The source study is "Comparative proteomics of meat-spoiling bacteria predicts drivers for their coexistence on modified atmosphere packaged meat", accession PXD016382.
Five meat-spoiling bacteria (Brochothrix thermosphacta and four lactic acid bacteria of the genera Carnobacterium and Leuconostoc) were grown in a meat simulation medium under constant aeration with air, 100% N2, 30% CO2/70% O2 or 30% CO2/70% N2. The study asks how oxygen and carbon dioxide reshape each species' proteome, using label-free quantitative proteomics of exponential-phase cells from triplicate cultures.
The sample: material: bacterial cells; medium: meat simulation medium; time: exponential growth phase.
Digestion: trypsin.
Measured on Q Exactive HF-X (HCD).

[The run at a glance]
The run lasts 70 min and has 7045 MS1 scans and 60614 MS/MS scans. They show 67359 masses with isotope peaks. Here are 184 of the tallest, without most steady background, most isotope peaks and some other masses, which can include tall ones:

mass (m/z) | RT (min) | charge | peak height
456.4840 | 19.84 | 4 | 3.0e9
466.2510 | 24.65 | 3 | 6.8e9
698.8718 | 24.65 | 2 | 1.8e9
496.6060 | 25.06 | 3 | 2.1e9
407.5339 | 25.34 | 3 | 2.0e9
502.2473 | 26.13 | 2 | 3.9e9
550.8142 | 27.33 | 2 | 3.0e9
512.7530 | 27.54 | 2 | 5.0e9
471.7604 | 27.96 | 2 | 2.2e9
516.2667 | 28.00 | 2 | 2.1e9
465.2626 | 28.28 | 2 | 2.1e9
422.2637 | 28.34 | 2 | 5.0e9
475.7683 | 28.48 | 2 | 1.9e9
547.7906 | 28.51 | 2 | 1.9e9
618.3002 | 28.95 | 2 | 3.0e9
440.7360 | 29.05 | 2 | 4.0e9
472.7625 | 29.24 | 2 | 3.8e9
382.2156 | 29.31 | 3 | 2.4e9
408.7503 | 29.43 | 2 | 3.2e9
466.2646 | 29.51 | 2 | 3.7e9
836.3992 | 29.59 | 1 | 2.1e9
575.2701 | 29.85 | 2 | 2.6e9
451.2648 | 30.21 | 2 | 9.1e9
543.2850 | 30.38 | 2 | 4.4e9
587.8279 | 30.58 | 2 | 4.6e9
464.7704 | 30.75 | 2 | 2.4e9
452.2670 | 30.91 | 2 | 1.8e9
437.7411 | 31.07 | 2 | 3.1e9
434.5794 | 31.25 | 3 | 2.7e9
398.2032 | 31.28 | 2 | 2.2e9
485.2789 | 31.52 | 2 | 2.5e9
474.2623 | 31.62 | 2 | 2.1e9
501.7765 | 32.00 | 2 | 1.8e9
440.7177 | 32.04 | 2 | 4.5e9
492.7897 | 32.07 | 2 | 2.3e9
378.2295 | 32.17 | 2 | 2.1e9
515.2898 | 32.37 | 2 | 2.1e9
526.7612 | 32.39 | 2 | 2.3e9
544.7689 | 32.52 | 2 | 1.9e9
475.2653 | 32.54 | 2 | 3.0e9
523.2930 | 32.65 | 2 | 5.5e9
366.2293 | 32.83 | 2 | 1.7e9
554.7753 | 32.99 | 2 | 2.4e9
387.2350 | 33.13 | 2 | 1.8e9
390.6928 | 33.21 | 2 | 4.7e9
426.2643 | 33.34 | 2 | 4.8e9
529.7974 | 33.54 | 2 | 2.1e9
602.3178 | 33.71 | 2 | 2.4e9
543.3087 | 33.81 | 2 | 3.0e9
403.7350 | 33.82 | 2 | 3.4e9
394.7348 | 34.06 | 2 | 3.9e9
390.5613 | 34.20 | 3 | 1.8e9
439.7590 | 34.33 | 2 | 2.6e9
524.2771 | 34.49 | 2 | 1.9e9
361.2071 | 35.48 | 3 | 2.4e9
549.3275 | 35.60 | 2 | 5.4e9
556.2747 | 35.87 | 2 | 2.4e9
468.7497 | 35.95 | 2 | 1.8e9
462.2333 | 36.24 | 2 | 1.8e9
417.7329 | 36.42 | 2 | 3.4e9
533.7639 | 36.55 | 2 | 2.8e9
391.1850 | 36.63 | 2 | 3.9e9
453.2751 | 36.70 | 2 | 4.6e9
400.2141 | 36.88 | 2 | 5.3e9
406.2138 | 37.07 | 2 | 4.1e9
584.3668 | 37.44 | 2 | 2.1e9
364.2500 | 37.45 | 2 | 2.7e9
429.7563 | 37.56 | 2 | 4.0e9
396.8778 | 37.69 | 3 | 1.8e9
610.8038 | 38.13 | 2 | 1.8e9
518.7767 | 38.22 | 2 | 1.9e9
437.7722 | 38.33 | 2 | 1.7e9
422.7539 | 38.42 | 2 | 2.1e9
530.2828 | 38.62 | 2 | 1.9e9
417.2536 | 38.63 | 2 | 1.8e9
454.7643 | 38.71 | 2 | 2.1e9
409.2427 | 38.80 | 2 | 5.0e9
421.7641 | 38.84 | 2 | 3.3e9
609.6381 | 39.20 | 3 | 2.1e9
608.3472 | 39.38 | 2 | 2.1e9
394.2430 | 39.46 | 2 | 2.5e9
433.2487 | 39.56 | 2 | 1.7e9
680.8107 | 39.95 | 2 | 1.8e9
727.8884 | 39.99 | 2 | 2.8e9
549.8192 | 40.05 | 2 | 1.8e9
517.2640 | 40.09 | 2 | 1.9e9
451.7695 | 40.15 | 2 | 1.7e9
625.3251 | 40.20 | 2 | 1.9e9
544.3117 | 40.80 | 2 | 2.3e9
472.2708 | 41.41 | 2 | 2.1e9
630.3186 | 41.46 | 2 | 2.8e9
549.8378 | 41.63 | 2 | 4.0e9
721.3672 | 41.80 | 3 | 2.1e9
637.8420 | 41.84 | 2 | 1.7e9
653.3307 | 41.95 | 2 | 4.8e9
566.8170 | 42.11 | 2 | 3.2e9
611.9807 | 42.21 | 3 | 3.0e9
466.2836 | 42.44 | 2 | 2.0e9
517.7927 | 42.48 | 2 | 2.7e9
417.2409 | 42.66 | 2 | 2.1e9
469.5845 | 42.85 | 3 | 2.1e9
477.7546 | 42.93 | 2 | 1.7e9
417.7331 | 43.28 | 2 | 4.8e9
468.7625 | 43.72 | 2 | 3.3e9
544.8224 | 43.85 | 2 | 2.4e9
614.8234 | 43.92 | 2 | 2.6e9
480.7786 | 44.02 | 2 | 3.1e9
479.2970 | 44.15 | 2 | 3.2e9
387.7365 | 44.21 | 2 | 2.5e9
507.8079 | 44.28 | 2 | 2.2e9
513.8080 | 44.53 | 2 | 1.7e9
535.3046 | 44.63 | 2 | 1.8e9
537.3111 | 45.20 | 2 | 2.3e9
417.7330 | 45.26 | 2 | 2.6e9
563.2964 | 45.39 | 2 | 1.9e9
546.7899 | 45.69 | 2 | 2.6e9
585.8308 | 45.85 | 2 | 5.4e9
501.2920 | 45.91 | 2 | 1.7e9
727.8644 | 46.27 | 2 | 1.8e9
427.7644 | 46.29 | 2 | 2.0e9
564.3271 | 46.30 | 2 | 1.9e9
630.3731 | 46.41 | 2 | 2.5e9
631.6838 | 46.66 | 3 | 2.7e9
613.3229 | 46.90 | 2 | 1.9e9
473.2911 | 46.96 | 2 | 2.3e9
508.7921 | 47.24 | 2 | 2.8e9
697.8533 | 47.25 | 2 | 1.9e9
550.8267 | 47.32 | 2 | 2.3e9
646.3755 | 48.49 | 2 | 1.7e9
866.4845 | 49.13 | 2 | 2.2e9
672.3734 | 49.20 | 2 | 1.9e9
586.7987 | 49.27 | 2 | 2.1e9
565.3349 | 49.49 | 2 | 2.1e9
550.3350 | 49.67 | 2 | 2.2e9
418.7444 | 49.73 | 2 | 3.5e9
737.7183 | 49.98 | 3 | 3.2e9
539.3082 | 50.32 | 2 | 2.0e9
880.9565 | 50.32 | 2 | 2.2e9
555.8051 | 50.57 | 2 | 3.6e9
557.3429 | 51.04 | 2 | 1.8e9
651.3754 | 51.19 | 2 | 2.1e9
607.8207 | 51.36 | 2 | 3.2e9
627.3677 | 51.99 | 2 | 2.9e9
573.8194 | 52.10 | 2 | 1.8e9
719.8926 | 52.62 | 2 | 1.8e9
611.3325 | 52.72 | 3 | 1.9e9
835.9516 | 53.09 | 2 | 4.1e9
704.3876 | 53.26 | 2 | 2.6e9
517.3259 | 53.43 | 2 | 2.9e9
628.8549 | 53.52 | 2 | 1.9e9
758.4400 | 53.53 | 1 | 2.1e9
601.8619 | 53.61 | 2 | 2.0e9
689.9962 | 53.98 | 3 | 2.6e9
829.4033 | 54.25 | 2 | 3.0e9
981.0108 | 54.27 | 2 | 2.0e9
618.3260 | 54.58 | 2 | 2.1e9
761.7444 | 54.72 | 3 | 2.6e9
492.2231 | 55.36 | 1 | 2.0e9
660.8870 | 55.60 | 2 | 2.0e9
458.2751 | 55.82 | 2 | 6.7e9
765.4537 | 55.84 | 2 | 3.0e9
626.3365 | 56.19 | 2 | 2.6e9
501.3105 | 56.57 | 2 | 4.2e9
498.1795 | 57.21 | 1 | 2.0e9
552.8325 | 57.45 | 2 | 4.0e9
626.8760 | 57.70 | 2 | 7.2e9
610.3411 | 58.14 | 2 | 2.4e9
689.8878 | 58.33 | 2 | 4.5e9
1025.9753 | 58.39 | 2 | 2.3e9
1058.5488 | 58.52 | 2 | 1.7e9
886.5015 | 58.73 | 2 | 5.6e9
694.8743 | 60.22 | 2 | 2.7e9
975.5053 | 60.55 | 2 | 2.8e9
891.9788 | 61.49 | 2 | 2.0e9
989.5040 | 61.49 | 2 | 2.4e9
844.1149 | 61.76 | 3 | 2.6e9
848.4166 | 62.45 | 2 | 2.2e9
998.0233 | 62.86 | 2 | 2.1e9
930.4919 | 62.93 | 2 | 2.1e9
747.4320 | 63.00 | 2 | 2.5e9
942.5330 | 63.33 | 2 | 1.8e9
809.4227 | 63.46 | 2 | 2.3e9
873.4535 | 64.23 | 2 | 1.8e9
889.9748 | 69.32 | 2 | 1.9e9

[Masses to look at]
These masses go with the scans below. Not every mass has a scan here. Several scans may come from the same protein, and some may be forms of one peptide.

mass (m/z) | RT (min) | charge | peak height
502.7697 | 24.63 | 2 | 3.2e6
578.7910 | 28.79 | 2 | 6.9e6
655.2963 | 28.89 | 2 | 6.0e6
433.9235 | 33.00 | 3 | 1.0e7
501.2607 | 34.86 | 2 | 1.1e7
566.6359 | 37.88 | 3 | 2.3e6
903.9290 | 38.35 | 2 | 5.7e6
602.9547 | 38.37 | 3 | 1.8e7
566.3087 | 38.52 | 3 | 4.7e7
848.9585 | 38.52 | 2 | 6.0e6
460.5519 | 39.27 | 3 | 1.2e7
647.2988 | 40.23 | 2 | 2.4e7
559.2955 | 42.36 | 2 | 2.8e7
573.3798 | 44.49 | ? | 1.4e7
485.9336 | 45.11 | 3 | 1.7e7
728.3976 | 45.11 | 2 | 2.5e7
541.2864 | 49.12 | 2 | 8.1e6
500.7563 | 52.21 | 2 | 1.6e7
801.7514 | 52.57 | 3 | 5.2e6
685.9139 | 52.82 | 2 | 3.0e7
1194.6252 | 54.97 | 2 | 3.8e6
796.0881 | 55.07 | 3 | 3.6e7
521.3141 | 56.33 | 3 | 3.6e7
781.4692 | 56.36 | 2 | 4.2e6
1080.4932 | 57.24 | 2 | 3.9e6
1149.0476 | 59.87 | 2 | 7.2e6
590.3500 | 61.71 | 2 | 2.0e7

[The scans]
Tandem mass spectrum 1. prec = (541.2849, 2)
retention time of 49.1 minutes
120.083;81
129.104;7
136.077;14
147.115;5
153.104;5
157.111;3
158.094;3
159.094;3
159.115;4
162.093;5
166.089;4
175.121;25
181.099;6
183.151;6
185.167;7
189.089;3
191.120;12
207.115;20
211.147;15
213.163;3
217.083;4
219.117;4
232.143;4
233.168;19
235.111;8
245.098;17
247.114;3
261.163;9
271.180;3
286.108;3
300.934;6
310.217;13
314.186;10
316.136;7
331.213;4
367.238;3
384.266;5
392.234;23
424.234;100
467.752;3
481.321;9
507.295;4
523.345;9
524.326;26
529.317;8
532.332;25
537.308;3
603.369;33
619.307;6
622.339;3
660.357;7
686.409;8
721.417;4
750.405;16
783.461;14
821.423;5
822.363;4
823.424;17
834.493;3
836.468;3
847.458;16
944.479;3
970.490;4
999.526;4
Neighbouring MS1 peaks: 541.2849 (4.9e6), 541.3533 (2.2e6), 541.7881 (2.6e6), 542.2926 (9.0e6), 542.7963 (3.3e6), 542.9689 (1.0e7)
Candidate sequences:
1. FSPM[Oxidation]APLFR [0.95]
Protein: Replicative DNA helicase (dnaB, A0A9Q3SW15)
Assignments:
Imm-F: 120.083
y1-H2O: 157.111
y1-NH3: 158.094
y1: 175.121
int PL-CO: 183.151
a2: 207.115
int PL: 211.147
int LF-CO: 233.168
b2: 235.111
int PM[Oxidation]: 245.098
int LF: 261.163
int PM[Oxidation]A: 316.136
y7-CH4SO^2+: 392.234
y7^2+: 424.234
y8^2+: 467.752
y4: 532.332
y5: 603.369
y6-CH4SO: 686.409
y6: 750.405
y7-CH4SO: 783.461
y7: 847.458

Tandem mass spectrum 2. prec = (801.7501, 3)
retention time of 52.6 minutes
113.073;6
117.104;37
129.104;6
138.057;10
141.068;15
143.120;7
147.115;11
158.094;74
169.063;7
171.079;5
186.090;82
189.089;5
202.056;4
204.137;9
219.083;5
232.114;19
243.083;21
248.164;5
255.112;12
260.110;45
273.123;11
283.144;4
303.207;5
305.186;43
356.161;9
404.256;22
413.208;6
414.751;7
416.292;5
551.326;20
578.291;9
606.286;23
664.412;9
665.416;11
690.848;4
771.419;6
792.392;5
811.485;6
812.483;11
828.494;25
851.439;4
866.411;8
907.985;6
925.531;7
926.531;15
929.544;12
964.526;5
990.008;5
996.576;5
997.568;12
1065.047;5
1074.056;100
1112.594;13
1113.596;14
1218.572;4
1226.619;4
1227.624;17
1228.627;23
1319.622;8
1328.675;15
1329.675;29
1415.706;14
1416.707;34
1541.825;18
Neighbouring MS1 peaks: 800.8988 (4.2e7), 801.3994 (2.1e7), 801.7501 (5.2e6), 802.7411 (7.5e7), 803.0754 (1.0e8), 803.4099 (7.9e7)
Candidate sequences:
1. AM[Oxidation]QQLIDEQRPIDMLTLQDK selected as M+1 [0.70]
Protein: Replicative DNA helicase (dnaB, A0A9Q3SW15), if the peptide is right
Assignments:
y1-H2O: 129.104
y1: 147.115
b2: 219.083
b3-CH4SO: 283.144
y14^2+: 851.439
y15^2+: 907.985
y16^2+: 964.526

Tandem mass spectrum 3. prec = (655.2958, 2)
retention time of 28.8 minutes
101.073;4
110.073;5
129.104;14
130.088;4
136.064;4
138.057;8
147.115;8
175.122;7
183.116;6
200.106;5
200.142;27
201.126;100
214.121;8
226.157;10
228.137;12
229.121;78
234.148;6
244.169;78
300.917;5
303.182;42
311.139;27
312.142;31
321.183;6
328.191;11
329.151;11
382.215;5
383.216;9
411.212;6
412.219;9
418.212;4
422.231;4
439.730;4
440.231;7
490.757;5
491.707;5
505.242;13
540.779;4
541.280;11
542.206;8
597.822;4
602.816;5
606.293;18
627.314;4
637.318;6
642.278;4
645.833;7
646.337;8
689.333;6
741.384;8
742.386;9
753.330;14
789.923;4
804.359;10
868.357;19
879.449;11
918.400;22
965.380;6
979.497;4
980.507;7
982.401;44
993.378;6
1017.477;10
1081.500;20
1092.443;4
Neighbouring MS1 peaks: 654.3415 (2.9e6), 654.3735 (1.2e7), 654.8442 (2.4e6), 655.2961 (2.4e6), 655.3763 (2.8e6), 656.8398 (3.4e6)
Candidate sequences:
1. DIVNDM[Oxidation]TSDQR [0.99]
Protein: Replicative DNA helicase (dnaB, A0A9Q3SW15)
Assignments:
Imm-Q: 101.073
y1: 175.122
a2: 201.126
int VN: 214.121
b2: 229.121
y2: 303.182
b3: 328.191
int VND: 329.151
y3: 418.212
y8^2+: 491.707
y4: 505.242
y5: 606.293
y6-CH4SO: 689.333
y6: 753.330
y7-CH4SO: 804.359
y7: 868.357
y8-CH4SO: 918.400
y8-NH3: 965.380
y8: 982.401
y9-CH4SO: 1017.477
Further peaks fit a co-eluting peptide: NLTTHGYVTSSK/2 at m/z 654.34, with y1 147.115, b2 228.137, y2 234.148, y3 321.183, y4 422.231, y7 741.384, y9 979.497

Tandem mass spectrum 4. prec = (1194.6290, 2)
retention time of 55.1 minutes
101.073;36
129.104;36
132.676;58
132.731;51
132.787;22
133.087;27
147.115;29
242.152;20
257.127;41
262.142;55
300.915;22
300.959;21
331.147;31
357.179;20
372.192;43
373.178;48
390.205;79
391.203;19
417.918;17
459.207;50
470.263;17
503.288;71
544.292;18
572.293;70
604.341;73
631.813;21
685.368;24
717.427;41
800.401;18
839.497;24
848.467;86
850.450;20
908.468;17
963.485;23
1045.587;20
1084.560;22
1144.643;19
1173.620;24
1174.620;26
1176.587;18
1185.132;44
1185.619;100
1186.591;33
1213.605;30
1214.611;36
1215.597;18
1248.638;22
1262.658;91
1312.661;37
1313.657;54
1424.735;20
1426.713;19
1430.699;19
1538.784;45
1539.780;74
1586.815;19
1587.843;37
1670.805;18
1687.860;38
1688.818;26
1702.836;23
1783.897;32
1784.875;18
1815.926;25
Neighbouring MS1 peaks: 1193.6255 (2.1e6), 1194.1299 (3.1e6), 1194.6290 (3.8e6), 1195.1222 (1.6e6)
Candidate sequences:
1. AMQQLIDEQ[Deamidated]RPIDMLTLQDK selected as M+1 [0.90]
Protein: Replicative DNA helicase (dnaB, A0A9Q3SW15)
Assignments:
Imm-Q: 101.073
y1-H2O: 129.104
y1: 147.115
int QL: 242.152
int QQ: 257.127
y2: 262.142
b3: 331.147
int LQD: 357.179
y3-H2O: 372.192
y3-NH3: 373.178
y3: 390.205
b4: 459.207
int QLID: 470.263
y4: 503.288
b5: 572.293
y5: 604.341
b6: 685.368
y6: 717.427
b7: 800.401
y7: 848.467
y15^2+: 908.468
y8: 963.485
y18-NH3^2+: 1084.560
y10: 1173.620
y10 iso1: 1174.620
p-H2O^2+: 1185.132
p-NH3^2+: 1185.619
b10: 1214.611
b12: 1424.735
b13: 1539.780
y13: 1587.843
b14: 1670.805
y14: 1702.836
b15: 1783.897
y15: 1815.926

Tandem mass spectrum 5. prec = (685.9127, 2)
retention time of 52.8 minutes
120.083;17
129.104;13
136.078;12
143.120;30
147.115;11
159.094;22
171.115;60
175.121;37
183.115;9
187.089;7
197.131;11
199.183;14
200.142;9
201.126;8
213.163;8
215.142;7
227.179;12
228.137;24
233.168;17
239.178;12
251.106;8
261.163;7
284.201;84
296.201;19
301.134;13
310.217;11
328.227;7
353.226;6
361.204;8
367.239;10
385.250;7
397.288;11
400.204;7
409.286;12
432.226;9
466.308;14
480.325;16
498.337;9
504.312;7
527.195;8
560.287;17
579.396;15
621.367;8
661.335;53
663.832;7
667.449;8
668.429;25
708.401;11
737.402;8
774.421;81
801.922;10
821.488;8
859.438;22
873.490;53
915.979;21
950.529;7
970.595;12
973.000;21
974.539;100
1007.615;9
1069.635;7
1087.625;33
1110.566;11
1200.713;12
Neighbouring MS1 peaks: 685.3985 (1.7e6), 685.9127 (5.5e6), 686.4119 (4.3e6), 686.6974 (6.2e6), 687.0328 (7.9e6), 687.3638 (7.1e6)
Candidate sequences:
1. AVLLTVITQQER [0.99]
Protein: Integral membrane protein (C122C_0567, A0A9Q3XTL2)
Assignments:
a2: 143.120
b2: 171.115
y1: 175.121
int TV-H2O: 183.115
int LT-H2O: 197.131
int LL-CO: 199.183
int TV: 201.126
int VL: 213.163
int LT: 215.142
int LL: 227.179
b3: 284.201
int LLT-H2O: 310.217
int LLT: 328.227
b4: 397.288
y3: 432.226
b5-H2O: 480.325
b5: 498.337
y4: 560.287
b6-H2O: 579.396
y5: 661.335
y6: 774.421
y7: 873.490
y8: 974.539
y9: 1087.625
y10: 1200.713

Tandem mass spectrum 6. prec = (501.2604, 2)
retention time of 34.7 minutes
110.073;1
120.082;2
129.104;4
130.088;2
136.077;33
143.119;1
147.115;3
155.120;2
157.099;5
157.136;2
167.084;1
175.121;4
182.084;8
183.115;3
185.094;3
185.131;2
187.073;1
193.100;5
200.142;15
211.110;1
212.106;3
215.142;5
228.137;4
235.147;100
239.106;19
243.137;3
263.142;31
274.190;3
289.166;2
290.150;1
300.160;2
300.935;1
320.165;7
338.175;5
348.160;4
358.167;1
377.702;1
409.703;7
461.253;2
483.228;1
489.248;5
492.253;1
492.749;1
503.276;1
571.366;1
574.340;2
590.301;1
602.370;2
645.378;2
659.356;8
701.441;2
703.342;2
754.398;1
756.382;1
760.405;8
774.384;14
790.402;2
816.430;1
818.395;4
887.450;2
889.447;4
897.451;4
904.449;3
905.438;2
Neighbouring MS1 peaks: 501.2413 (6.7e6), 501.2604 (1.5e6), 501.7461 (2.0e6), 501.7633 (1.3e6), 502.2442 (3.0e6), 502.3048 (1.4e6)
Candidate sequences:
1. NLDGLAENR [0.99]
Protein: Replicative DNA helicase (dnaB, A0A9Q3SW15)
Assignments:
y1: 175.121
a2: 200.142
b2-NH3: 211.110
b2: 228.137
y2: 289.166
y4: 489.248
p-H2O^2+: 492.253
p-NH3^2+: 492.749
y6: 659.356
y7: 774.384

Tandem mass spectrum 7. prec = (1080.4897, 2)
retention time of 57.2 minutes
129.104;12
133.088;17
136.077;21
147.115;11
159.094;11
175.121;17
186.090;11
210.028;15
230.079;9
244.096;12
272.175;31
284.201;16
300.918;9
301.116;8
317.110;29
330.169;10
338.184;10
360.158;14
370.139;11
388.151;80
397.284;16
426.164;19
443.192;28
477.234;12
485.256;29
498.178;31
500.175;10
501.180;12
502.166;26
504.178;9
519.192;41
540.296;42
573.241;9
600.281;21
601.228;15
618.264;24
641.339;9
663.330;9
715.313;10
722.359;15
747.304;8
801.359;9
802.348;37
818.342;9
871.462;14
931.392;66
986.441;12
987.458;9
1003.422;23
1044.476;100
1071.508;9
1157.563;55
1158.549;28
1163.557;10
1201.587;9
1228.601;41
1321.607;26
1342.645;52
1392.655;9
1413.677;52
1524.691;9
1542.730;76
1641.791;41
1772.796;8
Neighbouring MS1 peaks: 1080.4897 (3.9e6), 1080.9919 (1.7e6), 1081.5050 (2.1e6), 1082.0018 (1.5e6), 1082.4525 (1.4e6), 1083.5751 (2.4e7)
Candidate sequences:
1. SDNAMVEANAIIESDDFYR [0.90]
Protein: Replicative DNA helicase (dnaB, A0A9Q3SW15)
Assignments:
Imm-Y: 136.077
y1: 175.121
int NA: 186.090
int DN: 230.079
int DNA: 301.116
b3: 317.110
int IES: 330.169
y2: 338.184
a4: 360.158
b4-H2O: 370.139
b4: 388.151
y3: 485.256
b5-H2O: 501.180
b5-NH3: 502.166
b5: 519.192
y4: 600.281
b6-NH3: 601.228
b6: 618.264
y5: 715.313
b7: 747.304
y6: 802.348
b8: 818.342
y7: 931.392
b10: 1003.422
y8: 1044.476
y9: 1157.563
y10: 1228.601
y11: 1342.645
y12: 1413.677
y13-H2O: 1524.691
y13: 1542.730
y14: 1641.791

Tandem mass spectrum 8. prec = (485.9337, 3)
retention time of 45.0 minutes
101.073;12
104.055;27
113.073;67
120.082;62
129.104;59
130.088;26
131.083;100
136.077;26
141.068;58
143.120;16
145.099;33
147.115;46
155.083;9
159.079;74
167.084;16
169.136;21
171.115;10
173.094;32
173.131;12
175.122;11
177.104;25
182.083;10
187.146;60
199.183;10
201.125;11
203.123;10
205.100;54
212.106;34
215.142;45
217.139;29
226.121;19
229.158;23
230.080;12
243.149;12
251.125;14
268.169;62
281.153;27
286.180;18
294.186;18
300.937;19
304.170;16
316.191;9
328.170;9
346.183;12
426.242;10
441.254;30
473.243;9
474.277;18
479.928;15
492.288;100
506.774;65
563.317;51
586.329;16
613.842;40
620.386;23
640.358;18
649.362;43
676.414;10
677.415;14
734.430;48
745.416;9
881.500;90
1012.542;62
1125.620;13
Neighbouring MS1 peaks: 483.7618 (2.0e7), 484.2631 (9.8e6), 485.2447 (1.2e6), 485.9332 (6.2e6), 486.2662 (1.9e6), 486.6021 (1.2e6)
Candidate sequences:
1. GTATLMFNKPTFK [0.99]
Protein: Replicative DNA helicase (dnaB, A0A9Q3SW15)
Assignments:
Imm-M: 104.055
Imm-F: 120.082
y1-H2O: 129.104
y1-NH3: 130.088
a2: 131.083
b2-H2O: 141.068
int TA-CO: 145.099
y1: 147.115
int TA-H2O: 155.083
b2: 159.079
int TA: 173.094
int TL-CO: 187.146
b3-H2O: 212.106
int TL: 215.142
int NK: 243.149
int ATL-H2O: 268.169
int ATL: 286.180
y2: 294.186
int TLM: 346.183
b5-H2O: 426.242
y7^2+: 441.254
y4-H2O: 474.277
p-H2O^3+: 479.928
y4: 492.288
y8^2+: 506.774
y9^2+: 563.317
y10^2+: 613.842
y5: 620.386
y11-H2O^2+: 640.358
y11^2+: 649.362
y6: 734.430
y7: 881.500
y8: 1012.542
y9: 1125.620

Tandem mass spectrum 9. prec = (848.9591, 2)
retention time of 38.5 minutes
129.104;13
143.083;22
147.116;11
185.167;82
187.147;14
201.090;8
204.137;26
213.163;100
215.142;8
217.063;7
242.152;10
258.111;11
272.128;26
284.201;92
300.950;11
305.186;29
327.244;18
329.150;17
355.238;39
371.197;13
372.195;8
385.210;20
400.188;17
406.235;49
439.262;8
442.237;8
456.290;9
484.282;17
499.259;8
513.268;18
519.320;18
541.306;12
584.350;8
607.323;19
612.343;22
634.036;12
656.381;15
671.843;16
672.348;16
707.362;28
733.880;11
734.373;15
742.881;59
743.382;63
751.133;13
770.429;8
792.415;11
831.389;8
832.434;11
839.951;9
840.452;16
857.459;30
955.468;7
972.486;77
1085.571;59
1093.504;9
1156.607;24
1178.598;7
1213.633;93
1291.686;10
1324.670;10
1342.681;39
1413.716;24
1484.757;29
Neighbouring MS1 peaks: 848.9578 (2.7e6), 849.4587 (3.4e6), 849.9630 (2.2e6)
Candidate sequences:
1. LVAAEGAIDSNHLTTGK [0.99]
Protein: Replicative DNA helicase (dnaB, A0A9Q3SW15)
Assignments:
y1-H2O: 129.104
int AA: 143.083
y1: 147.116
a2: 185.167
int LT-CO: 187.147
int AE: 201.090
y2: 204.137
b2: 213.163
int LT: 215.142
int VAA: 242.152
int AEG: 258.111
int AAE: 272.128
b3: 284.201
y3: 305.186
a4: 327.244
int AAEG: 329.150
b4: 355.238
int VAAE: 371.197
y4: 406.235
a5: 456.290
b5: 484.282
y5: 519.320
b6: 541.306
a7: 584.350
y12^2+: 607.323
b7: 612.343
y6: 656.381
y13^2+: 671.843
y13^2+ iso1: 672.348
y14^2+: 707.362
y15-H2O^2+: 733.880
y15-NH3^2+: 734.373
y15^2+: 742.881
y15^2+ iso1: 743.382
y7: 770.429
y16^2+: 792.415
p-H2O^2+: 839.951
b9: 840.452
y8: 857.459
y9-NH3: 955.468
y9: 972.486
y10: 1085.571
y11: 1156.607
b12: 1178.598
y12: 1213.633
b13: 1291.686
y13-H2O: 1324.670
y13: 1342.681
y14: 1413.716
y15: 1484.757

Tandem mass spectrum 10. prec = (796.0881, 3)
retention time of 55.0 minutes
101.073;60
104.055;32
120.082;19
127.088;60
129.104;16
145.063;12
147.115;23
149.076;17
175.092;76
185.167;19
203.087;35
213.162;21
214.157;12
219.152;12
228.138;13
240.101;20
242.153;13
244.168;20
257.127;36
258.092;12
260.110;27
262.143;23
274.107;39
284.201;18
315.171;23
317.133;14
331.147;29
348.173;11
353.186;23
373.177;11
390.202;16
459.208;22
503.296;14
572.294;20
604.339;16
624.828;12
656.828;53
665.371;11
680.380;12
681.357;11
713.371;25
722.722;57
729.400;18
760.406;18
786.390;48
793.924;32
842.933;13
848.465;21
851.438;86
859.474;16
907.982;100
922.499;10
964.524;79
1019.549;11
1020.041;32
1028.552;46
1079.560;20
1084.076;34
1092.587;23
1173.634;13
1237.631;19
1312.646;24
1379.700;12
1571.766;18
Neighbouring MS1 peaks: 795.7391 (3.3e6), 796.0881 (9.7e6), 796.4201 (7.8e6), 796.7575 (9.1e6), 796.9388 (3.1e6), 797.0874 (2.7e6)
Candidate sequences:
1. AMQQLIDEQRPIDMLTLQDK [0.99]
Protein: Replicative DNA helicase (dnaB, A0A9Q3SW15)
Assignments:
Imm-Q: 101.073
Imm-M: 104.055
y1-H2O: 129.104
y1: 147.115
a2: 175.092
b2: 203.087
int QL-CO: 214.157
int QL: 242.153
int QQ: 257.127
int MQ: 260.110
y2: 262.143
b3: 331.147
y3-NH3: 373.177
y3: 390.202
b4: 459.208
b5: 572.294
y5: 604.339
y11^2+: 665.371
y12^2+: 729.400
y13^2+: 793.924
y14-NH3^2+: 842.933
y7: 848.465
y14^2+: 851.438
y15^2+: 907.982
y16^2+: 964.524
y17-H2O^2+: 1019.549
y17-NH3^2+: 1020.041
y17^2+: 1028.552
y18-NH3^2+: 1084.076
y18^2+: 1092.587
y10: 1173.634
Further peaks fit a co-eluting peptide: IVAAGTGYVLNDGSVR/2 at m/z 796.44, with b2 213.162, b3 284.201, y7 760.406, y8 859.474, y10 1079.560, y12 1237.631, y14 1379.700

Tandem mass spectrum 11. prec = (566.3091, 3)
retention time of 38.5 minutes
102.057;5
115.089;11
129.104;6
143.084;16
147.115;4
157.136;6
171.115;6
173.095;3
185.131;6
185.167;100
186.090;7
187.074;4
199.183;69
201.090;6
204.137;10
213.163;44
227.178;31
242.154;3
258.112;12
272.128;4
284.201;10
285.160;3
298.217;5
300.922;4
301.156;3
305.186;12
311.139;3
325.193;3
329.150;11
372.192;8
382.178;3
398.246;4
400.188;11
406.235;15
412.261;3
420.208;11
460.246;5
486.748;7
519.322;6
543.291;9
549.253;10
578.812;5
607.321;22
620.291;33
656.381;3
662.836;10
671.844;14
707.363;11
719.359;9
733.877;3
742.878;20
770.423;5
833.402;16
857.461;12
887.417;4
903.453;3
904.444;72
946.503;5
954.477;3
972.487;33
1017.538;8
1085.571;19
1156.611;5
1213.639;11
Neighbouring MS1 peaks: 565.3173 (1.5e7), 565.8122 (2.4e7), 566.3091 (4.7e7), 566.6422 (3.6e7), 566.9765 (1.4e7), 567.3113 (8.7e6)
Same neutral mass as scan 9, in a different charge state and at about the same time. The peaks in common include scan 9's y9, y10, y11, y12, y12^2+, y13^2+, y14^2+ and y15^2+.
Candidate sequences:
1. LVAAEGAIDSNHLTTGK [0.99]
Protein: Replicative DNA helicase (dnaB, A0A9Q3SW15)
Assignments:
Imm-E: 102.057
int AA-CO: 115.089
y1-H2O: 129.104
int AA: 143.084
y1: 147.115
int AI-CO: 157.136
int VA: 171.115
int AE-CO: 173.095
int AI: 185.131
a2: 185.167
int EG: 187.074
int AE: 201.090
y2: 204.137
b2: 213.163
int VAA: 242.154
int AEG: 258.112
int AAE: 272.128
b3: 284.201
y3: 305.186
int AAEG: 329.150
y4: 406.235
y9^2+: 486.748
y5: 519.322
y10^2+: 543.291
y11^2+: 578.812
y12^2+: 607.321
y6: 656.381
y13-H2O^2+: 662.836
y13^2+: 671.844
y14^2+: 707.363
y15-H2O^2+: 733.877
y15^2+: 742.878
y7: 770.423
y8: 857.461
y9-H2O: 954.477
y9: 972.487
y10: 1085.571
y11: 1156.611
y12: 1213.639
Further peaks fit a co-eluting peptide: IIANVAEGGMR/2 at m/z 565.81, with b2 227.178, b3 298.217, b4 412.261, y4 420.208, y5 549.253, y6 620.291, y7 719.359, y8 833.402, y9 904.444

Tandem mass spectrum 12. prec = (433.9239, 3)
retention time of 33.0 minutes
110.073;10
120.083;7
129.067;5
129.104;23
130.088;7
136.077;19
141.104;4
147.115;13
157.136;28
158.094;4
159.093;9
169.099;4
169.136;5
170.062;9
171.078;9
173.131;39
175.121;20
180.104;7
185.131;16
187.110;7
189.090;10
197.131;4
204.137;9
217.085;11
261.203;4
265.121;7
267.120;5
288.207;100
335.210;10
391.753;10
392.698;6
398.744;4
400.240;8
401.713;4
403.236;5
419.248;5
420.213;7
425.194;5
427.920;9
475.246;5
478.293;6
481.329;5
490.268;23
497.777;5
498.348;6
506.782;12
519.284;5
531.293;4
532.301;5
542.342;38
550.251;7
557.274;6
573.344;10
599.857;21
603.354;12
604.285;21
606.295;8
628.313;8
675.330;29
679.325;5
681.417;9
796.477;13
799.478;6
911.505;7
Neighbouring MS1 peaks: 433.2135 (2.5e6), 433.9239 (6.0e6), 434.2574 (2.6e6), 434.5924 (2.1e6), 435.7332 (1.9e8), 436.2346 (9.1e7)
Candidate sequences:
1. TDKRPVLSDLR [0.99]
Protein: Replicative DNA helicase (dnaB, A0A9Q3SW15)
Assignments:
y1-NH3: 158.094
y1: 175.121
a2: 189.090
b2: 217.085
y2: 288.207
y7^2+: 400.240
y3: 403.236
p-H2O^3+: 427.920
y8^2+: 478.293
int KRPV: 481.329
y4: 490.268
b9-H2O^2+: 497.777
b9^2+: 506.782
y9^2+: 542.342
y10^2+: 599.857
y5: 603.354
y7: 799.478

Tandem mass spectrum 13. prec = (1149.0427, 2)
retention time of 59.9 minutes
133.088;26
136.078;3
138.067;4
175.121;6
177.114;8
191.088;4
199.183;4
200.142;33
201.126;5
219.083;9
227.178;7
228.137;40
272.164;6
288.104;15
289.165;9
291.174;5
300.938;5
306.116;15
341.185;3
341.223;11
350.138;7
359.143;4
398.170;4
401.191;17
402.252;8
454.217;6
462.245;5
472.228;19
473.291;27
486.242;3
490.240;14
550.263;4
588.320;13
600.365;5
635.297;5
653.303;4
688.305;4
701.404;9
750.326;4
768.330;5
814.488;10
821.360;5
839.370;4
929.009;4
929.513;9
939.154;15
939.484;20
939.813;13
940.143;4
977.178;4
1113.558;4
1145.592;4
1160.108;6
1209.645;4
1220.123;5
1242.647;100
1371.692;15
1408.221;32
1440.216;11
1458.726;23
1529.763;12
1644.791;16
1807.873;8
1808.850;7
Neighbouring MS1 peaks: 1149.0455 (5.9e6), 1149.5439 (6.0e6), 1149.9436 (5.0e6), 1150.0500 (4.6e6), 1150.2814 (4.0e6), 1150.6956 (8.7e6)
Candidate sequences:
1. SMSLAYDASEPSEDILDALNR [0.90]
Protein: Replicative DNA helicase (dnaB, A0A9Q3SW15)
Assignments:
Imm-Y: 136.078
y1: 175.121
a2: 191.088
int IL-CO: 199.183
int LN-CO: 200.142
int SL: 201.126
b2: 219.083
int IL: 227.178
int LN: 228.137
int SLA: 272.164
b3-H2O: 288.104
y2: 289.165
b3: 306.116
int AYD: 350.138
b4-H2O: 401.191
y3: 402.252
a5: 462.245
b5-H2O: 472.228
y4: 473.291
b5: 490.240
y5: 588.320
b6-H2O: 635.297
b6: 653.303
y6: 701.404
b7-H2O: 750.326
b7: 768.330
y7: 814.488
b8-H2O: 821.360
b8: 839.370
y8: 929.513
y10: 1145.592
y11: 1242.647
y12: 1371.692
y13: 1458.726
y14: 1529.763
y15: 1644.791

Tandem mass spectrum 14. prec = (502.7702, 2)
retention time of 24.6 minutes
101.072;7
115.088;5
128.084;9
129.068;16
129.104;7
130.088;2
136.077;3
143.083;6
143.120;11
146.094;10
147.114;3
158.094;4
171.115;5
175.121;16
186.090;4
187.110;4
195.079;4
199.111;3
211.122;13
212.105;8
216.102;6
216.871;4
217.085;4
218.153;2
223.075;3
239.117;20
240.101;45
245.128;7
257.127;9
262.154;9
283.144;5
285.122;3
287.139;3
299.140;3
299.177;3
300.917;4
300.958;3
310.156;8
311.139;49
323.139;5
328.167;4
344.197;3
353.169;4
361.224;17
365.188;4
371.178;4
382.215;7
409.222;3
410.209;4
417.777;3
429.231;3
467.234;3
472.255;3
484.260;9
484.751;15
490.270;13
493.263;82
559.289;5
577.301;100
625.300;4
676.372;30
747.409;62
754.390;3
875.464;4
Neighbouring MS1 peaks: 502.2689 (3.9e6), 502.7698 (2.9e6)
Candidate sequences:
1. QQAVSEVSR selected as M+1 [0.99]
Protein: Replicative DNA helicase (dnaB, A0A9Q3SW15)
Assignments:
a1: 101.072
int AV-CO: 143.120
y1-NH3: 158.094
int AV: 171.115
y1: 175.121
int VS: 187.110
int SE: 217.085
b2-H2O: 239.117
b2-NH3: 240.101
y2-NH3: 245.128
b2: 257.127
y2: 262.154
int QAV: 299.177
b3-H2O: 310.156
b3-NH3: 311.139
b3: 328.167
y3-NH3: 344.197
y3: 361.224
b4-H2O: 409.222
b4-NH3: 410.209
y8-H2O^2+: 429.231
y4-H2O: 472.255
y4: 490.270
p-H2O^2+: 493.263
y5-H2O: 559.289
y5: 577.301
b6-H2O: 625.300
y6: 676.372
y7: 747.409
y8: 875.464

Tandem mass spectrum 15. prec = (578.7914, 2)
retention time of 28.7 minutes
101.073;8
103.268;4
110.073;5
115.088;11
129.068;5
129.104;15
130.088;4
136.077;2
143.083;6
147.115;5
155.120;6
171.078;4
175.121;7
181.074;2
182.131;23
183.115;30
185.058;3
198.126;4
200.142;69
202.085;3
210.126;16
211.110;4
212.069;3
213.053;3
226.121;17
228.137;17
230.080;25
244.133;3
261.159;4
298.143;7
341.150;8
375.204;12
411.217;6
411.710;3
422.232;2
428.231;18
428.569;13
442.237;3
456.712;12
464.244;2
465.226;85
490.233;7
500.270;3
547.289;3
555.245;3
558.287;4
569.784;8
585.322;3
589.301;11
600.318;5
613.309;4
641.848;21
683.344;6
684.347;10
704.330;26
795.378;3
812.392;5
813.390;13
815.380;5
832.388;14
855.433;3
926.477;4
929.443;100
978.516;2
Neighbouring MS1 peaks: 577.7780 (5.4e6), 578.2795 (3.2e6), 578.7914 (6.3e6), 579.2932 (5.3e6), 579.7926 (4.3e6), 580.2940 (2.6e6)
Candidate sequences:
1. QVPQDVDAER [0.99]
Protein: Replicative DNA helicase (dnaB, A0A9Q3SW15)
Assignments:
a1: 101.073
y1: 175.121
int PQ-CO: 198.126
a2: 200.142
b2-H2O: 210.126
b2-NH3: 211.110
int PQ: 226.121
b2: 228.137
int PQD: 341.150
y3: 375.204
y8-NH3^2+: 456.712
y8^2+: 465.226
y4: 490.233
int PQDVD: 555.245
p-H2O^2+: 569.784
y5: 589.301
y6: 704.330
y7: 832.388
y8: 929.443

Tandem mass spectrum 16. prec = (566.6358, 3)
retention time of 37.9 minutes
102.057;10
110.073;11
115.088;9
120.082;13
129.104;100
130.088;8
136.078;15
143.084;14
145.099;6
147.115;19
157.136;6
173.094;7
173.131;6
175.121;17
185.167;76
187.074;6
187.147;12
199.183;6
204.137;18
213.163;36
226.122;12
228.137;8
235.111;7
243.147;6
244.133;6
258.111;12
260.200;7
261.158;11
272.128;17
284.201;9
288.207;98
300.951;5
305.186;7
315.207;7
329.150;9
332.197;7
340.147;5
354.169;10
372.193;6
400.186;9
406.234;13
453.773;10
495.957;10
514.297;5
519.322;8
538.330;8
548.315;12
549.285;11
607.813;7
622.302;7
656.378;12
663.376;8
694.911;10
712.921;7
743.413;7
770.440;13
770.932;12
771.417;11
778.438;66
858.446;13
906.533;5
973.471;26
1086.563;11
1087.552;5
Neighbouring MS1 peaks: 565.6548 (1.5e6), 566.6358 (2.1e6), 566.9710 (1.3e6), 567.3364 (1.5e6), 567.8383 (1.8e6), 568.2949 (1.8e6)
Compared with scan 11, this peptide measures about 0.98 Da heavier. The peaks in common include that scan's b2, b3, y1, y2, y3, y4, y5 and y6. Moved by the same mass, divided by the ion's charge: that scan's y7 to 771.417, y8 to 858.446, y9 to 973.471, y10 to 1086.563, y12^2+ to 607.813.
Candidate sequences:
1. LVAAEGAIDSN[Deamidated]HLTTGK [0.98]
Protein: Replicative DNA helicase (dnaB, A0A9Q3SW15)
Assignments:
Imm-E: 102.057
Imm-H: 110.073
y1-H2O: 129.104
y1-NH3: 130.088
y1: 147.115
a2: 185.167
y2: 204.137
b2: 213.163
int AEG: 258.111
int AAE: 272.128
b3: 284.201
y3: 305.186
int AAEG: 329.150
y4: 406.234
y5: 519.322
y12^2+: 607.813
y6: 656.378
y7: 771.417
y8: 858.446
y9: 973.471
y10: 1086.563

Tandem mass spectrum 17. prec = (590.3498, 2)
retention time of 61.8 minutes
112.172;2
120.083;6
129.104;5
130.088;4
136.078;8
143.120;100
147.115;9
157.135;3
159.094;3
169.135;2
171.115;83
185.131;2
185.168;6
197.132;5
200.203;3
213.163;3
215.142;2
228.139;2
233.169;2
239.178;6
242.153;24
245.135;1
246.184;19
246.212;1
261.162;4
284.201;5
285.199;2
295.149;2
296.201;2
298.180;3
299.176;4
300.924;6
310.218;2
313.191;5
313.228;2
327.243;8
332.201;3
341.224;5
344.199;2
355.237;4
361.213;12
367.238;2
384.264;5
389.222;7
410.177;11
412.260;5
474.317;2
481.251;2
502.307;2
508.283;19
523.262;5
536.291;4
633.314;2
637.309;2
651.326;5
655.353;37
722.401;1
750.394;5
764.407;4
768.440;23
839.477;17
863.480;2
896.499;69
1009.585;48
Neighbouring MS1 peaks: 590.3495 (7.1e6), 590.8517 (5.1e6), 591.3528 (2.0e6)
Candidate sequences:
1. AVLGAIFFDVK [0.99]
Protein: Replicative DNA helicase (dnaB, A0A9Q3SW15)
Assignments:
Imm-F: 120.083
y1-H2O: 129.104
y1-NH3: 130.088
a2: 143.120
y1: 147.115
int AI-CO: 157.135
b2: 171.115
int AI: 185.131
int VL-CO: 185.168
int VL: 213.163
int IF-CO: 233.169
int LGA: 242.153
y2: 246.184
int IF: 261.162
b3: 284.201
int FF: 295.149
a4: 313.228
int AIF: 332.201
b4: 341.224
int LGAI: 355.237
y3: 361.213
a5: 384.264
int GAIF: 389.222
int FFD: 410.177
b5: 412.260
y4: 508.283
int IFFD: 523.262
y5: 655.353
y6: 768.440
y7: 839.477
y8: 896.499
y9: 1009.585

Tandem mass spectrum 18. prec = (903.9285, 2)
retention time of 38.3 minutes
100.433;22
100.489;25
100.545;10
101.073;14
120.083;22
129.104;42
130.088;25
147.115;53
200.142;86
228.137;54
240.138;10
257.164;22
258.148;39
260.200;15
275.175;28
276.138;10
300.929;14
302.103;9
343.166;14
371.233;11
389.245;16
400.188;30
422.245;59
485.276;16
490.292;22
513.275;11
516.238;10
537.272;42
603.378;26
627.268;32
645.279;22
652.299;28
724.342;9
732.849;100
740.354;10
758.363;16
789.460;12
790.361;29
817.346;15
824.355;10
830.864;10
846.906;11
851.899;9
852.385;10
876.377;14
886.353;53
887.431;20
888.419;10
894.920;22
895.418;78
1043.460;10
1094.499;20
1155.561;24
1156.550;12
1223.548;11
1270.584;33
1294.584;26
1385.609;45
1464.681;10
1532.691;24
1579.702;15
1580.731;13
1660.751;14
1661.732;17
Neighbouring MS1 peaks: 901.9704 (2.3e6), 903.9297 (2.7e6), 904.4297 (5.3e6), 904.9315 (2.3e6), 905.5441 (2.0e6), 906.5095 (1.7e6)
Compared with scan 6, the neutral mass is about 805.34 Da heavier. Recurring here: that scan's b2. Shifted by that mass: scan 6's y2 to 1094.499 (y9 here), y4 to 1294.584 (y11 here), y6 to 1464.681 (y13 here), y7 to 1579.702 (y14 here).
Candidate sequences:
1. NLDGLAENRGDDDFQK [0.99]
Protein: Replicative DNA helicase (dnaB, A0A9Q3SW15)
Assignments:
Imm-Q: 101.073
Imm-F: 120.083
y1-H2O: 129.104
y1-NH3: 130.088
y1: 147.115
a2: 200.142
b2: 228.137
y2-H2O: 257.164
y2-NH3: 258.148
y2: 275.175
int FQ: 276.138
b3: 343.166
b4: 400.188
y3: 422.245
a5: 485.276
b5: 513.275
y4: 537.272
y5: 652.299
y13-NH3^2+: 724.342
y13^2+: 732.849
y14^2+: 790.361
y7: 824.355
b15^2+: 830.864
y15^2+: 846.906
p-H2O^2+: 894.920
p-NH3^2+: 895.418
y9: 1094.499
b11: 1155.561
y10: 1223.548
b12: 1270.584
y11: 1294.584
b13: 1385.609
y13: 1464.681
b14: 1532.691
y14: 1579.702
b15: 1660.751

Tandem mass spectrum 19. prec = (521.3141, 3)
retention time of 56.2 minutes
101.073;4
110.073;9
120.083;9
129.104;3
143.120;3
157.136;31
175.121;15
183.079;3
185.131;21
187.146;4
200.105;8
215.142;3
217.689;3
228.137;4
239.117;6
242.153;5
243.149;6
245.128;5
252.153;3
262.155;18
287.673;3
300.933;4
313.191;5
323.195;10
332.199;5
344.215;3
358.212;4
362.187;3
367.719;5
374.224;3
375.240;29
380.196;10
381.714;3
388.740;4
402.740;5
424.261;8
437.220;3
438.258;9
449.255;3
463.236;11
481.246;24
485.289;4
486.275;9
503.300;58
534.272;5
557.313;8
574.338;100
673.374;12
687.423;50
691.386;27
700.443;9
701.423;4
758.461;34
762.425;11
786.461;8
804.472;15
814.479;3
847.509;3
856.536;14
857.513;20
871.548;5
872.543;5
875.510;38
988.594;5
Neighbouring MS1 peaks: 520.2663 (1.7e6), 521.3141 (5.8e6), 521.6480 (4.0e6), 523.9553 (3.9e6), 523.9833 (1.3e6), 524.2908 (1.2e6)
Candidate sequences:
1. ELHTPILALAQLSR [0.99]
Protein: Replicative DNA helicase (dnaB, A0A9Q3SW15)
Assignments:
Imm-Q: 101.073
Imm-H: 110.073
int LA-CO: 157.136
y1: 175.121
int LA: 185.131
int AQ: 200.105
a2: 215.142
int HT: 239.117
int QL: 242.153
y4-H2O^2+: 243.149
y2-NH3: 245.128
y4^2+: 252.153
y2: 262.155
y5^2+: 287.673
int LAQ: 313.191
y6^2+: 344.215
y3-NH3: 358.212
b3-H2O: 362.187
y3: 375.240
b3: 380.196
b7^2+: 402.740
b8^2+: 438.258
int LHTP: 449.255
b4-H2O: 463.236
b4: 481.246
y4-H2O: 485.289
y4-NH3: 486.275
y4: 503.300
y5-NH3: 557.313
y5: 574.338
b6-H2O: 673.374
y6: 687.423
b6: 691.386
y7: 758.461
b7-H2O: 786.461
b7: 804.472
a8: 847.509
y8: 871.548
b8: 875.510
b9: 988.594

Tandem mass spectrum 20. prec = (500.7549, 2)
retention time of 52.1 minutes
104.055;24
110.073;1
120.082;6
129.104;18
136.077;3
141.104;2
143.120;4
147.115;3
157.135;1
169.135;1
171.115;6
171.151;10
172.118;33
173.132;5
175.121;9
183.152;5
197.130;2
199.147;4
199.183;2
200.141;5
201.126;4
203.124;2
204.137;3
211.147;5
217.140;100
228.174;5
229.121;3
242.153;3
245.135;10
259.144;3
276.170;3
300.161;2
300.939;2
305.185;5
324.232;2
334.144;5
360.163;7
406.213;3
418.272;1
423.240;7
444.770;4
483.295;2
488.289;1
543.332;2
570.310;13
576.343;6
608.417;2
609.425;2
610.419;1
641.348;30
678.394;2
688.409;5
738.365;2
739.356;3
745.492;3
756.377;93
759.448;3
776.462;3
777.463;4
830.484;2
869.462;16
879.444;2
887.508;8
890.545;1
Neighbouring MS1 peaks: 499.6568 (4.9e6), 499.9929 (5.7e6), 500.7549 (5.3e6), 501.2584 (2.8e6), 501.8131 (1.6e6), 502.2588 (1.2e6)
Candidate sequences:
1. MIDAFFTR [0.99]
Protein: Integral membrane protein (C122C_0567, A0A9Q3XTL2)
Assignments:
Imm-M: 104.055
Imm-F: 120.082
y1: 175.121
int ID-CO: 201.126
a2: 217.140
int ID: 229.121
b2: 245.135
y2-NH3: 259.144
y2: 276.170
int IDA: 300.161
int DAF: 334.144
b3: 360.163
y3-NH3: 406.213
y3: 423.240
y4: 570.310
y5: 641.348
y6-H2O: 738.365
y6-NH3: 739.356
y6: 756.377
y7: 869.462

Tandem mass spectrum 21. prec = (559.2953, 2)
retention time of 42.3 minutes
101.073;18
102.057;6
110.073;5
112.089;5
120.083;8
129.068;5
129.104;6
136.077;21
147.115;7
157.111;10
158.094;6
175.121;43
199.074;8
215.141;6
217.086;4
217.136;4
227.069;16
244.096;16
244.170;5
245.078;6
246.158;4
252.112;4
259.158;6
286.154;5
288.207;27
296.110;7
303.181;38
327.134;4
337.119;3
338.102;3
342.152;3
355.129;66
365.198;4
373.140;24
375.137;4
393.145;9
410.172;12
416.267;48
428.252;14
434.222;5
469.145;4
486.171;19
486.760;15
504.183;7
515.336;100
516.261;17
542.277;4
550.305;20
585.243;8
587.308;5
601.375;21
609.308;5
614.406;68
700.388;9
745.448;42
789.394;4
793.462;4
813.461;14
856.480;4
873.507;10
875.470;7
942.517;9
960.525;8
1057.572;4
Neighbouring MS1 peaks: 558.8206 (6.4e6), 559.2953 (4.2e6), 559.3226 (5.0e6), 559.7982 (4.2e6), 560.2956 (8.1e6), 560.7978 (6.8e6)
Candidate sequences:
1. EDQMVVLGAR [0.99]
Protein: Replicative DNA helicase (dnaB, A0A9Q3SW15)
Assignments:
Imm-Q: 101.073
a1: 102.057
Imm-R-NH3: 112.089
int GA: 129.068
y1-H2O: 157.111
y1-NH3: 158.094
y1: 175.121
a2: 217.086
b2-H2O: 227.069
int DQ: 244.096
b2: 245.078
y2: 246.158
y3-NH3: 286.154
y3: 303.181
b3-H2O: 355.129
b3: 373.140
int DQM: 375.137
y4: 416.267
b4-H2O: 486.171
b4: 504.183
y5: 515.336
b5-H2O: 585.243
y6: 614.406
y7: 745.448
y8-NH3: 856.480
y8: 873.507

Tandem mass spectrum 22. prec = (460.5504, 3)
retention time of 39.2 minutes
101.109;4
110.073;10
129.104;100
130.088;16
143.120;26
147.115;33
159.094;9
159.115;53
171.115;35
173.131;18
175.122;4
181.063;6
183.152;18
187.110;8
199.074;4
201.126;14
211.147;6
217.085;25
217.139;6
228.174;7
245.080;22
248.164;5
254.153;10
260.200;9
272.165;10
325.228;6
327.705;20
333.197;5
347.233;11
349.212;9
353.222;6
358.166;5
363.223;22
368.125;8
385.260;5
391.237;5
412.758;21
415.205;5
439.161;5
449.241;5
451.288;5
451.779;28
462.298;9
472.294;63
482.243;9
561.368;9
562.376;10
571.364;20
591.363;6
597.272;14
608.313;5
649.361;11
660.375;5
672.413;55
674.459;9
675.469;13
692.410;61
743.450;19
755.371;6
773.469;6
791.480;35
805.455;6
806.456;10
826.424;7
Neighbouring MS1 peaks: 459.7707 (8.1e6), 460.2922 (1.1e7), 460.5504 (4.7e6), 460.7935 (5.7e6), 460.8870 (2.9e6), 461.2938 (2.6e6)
Candidate sequences:
1. SVDDHAFSSTWK [0.99]
Protein: Integral membrane protein (C122C_0567, A0A9Q3XTL2)
Assignments:
Imm-K: 101.109
Imm-H: 110.073
y1-H2O: 129.104
y1-NH3: 130.088
y1: 147.115
Imm-W: 159.094
a2: 159.115
b2: 187.110
y2: 333.197
y8^2+: 482.243
y10^2+: 597.272
y5: 608.313
y7: 826.424

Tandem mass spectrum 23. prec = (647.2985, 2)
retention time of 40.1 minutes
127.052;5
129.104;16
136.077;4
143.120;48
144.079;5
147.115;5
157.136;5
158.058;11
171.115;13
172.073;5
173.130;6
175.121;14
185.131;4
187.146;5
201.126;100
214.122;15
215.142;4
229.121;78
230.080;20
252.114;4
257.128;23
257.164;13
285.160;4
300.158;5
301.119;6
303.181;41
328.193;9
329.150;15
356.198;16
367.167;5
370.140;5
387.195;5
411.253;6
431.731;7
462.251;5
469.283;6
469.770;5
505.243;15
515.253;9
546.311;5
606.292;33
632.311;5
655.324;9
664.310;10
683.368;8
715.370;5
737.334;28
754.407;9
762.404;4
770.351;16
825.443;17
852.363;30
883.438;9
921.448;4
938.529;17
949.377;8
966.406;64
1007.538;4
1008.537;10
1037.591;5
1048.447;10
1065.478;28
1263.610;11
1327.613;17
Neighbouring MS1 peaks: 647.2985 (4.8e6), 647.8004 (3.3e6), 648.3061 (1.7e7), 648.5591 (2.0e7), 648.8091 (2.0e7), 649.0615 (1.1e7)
Compared with scan 3, this peptide measures about 15.99 Da lighter. Recurring here: scan 3's b2, b3, y1, y2, y4 and y5. Moved by the same mass: scan 3's y6 to 737.334, y7 to 852.363, y8 to 966.406.
Candidate sequences:
1. DIVNDMTSDQR [0.99]
Protein: Replicative DNA helicase (dnaB, A0A9Q3SW15)
Assignments:
y1: 175.121
a2: 201.126
int VN: 214.122
b2: 229.121
int ND: 230.080
y2: 303.181
b3: 328.193
int VND: 329.150
y4: 505.243
y5: 606.292
y6: 737.334
y7: 852.363
y8-NH3: 949.377
y8: 966.406
y9-NH3: 1048.447
y9: 1065.478

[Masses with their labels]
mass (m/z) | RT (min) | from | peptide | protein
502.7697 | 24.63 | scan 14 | QQAVSEVSR selected as M+1 | dnaB
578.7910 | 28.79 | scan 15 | QVPQDVDAER | dnaB
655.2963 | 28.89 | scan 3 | DIVNDM[Oxidation]TSDQR | dnaB
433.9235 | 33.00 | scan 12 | TDKRPVLSDLR | dnaB
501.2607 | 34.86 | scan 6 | NLDGLAENR | dnaB
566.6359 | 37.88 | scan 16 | LVAAEGAIDSN[Deamidated]HLTTGK | dnaB
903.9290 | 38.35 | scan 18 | NLDGLAENRGDDDFQK | dnaB
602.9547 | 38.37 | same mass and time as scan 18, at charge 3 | NLDGLAENRGDDDFQK | dnaB
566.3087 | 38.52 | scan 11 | LVAAEGAIDSNHLTTGK | dnaB
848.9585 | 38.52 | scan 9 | LVAAEGAIDSNHLTTGK | dnaB
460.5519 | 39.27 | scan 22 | SVDDHAFSSTWK | Integral membrane protein (A0A9Q3XTL2)
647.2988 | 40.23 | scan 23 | DIVNDMTSDQR | dnaB
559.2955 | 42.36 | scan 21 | EDQMVVLGAR | dnaB
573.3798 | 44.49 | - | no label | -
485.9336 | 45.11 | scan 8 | GTATLMFNKPTFK | dnaB
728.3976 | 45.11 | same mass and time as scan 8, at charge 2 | GTATLMFNKPTFK | dnaB
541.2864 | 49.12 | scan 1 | FSPM[Oxidation]APLFR | dnaB
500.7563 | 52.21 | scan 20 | MIDAFFTR | Integral membrane protein (A0A9Q3XTL2)
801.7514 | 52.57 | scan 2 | AM[Oxidation]QQLIDEQRPIDMLTLQDK selected as M+1 (uncertain) | dnaB, if the peptide is right
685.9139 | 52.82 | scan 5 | AVLLTVITQQER | Integral membrane protein (A0A9Q3XTL2)
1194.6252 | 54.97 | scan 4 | AMQQLIDEQ[Deamidated]RPIDMLTLQDK selected as M+1 | dnaB
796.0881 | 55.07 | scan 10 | AMQQLIDEQRPIDMLTLQDK | dnaB
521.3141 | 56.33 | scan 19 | ELHTPILALAQLSR | dnaB
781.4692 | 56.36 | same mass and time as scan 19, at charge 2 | ELHTPILALAQLSR | dnaB
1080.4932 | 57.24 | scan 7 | SDNAMVEANAIIESDDFYR | dnaB
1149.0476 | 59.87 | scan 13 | SMSLAYDASEPSEDILDALNR | dnaB
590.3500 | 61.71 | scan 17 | AVLGAIFFDVK | dnaB

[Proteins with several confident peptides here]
- Scans 1, 3, 4, 6, 7, 8, 9, 10, 11, 12, 13, 14, 15, 16, 17, 18, 19, 21 and 23: 15 peptides of Replicative DNA helicase (dnaB, A0A9Q3SW15). These scans cover residues 11-50, 59-78, 130-166, 207-216, 256-272, 316-326, 353-361, 369-382, 388-398 and 454-475 of its 488 residues. Scan 2 may belong here too.
- Scans 5, 20 and 22: 3 peptides of Integral membrane protein (C122C_0567, A0A9Q3XTL2). These scans cover residues 193-200, 244-255 and 264-275 of its 288 residues.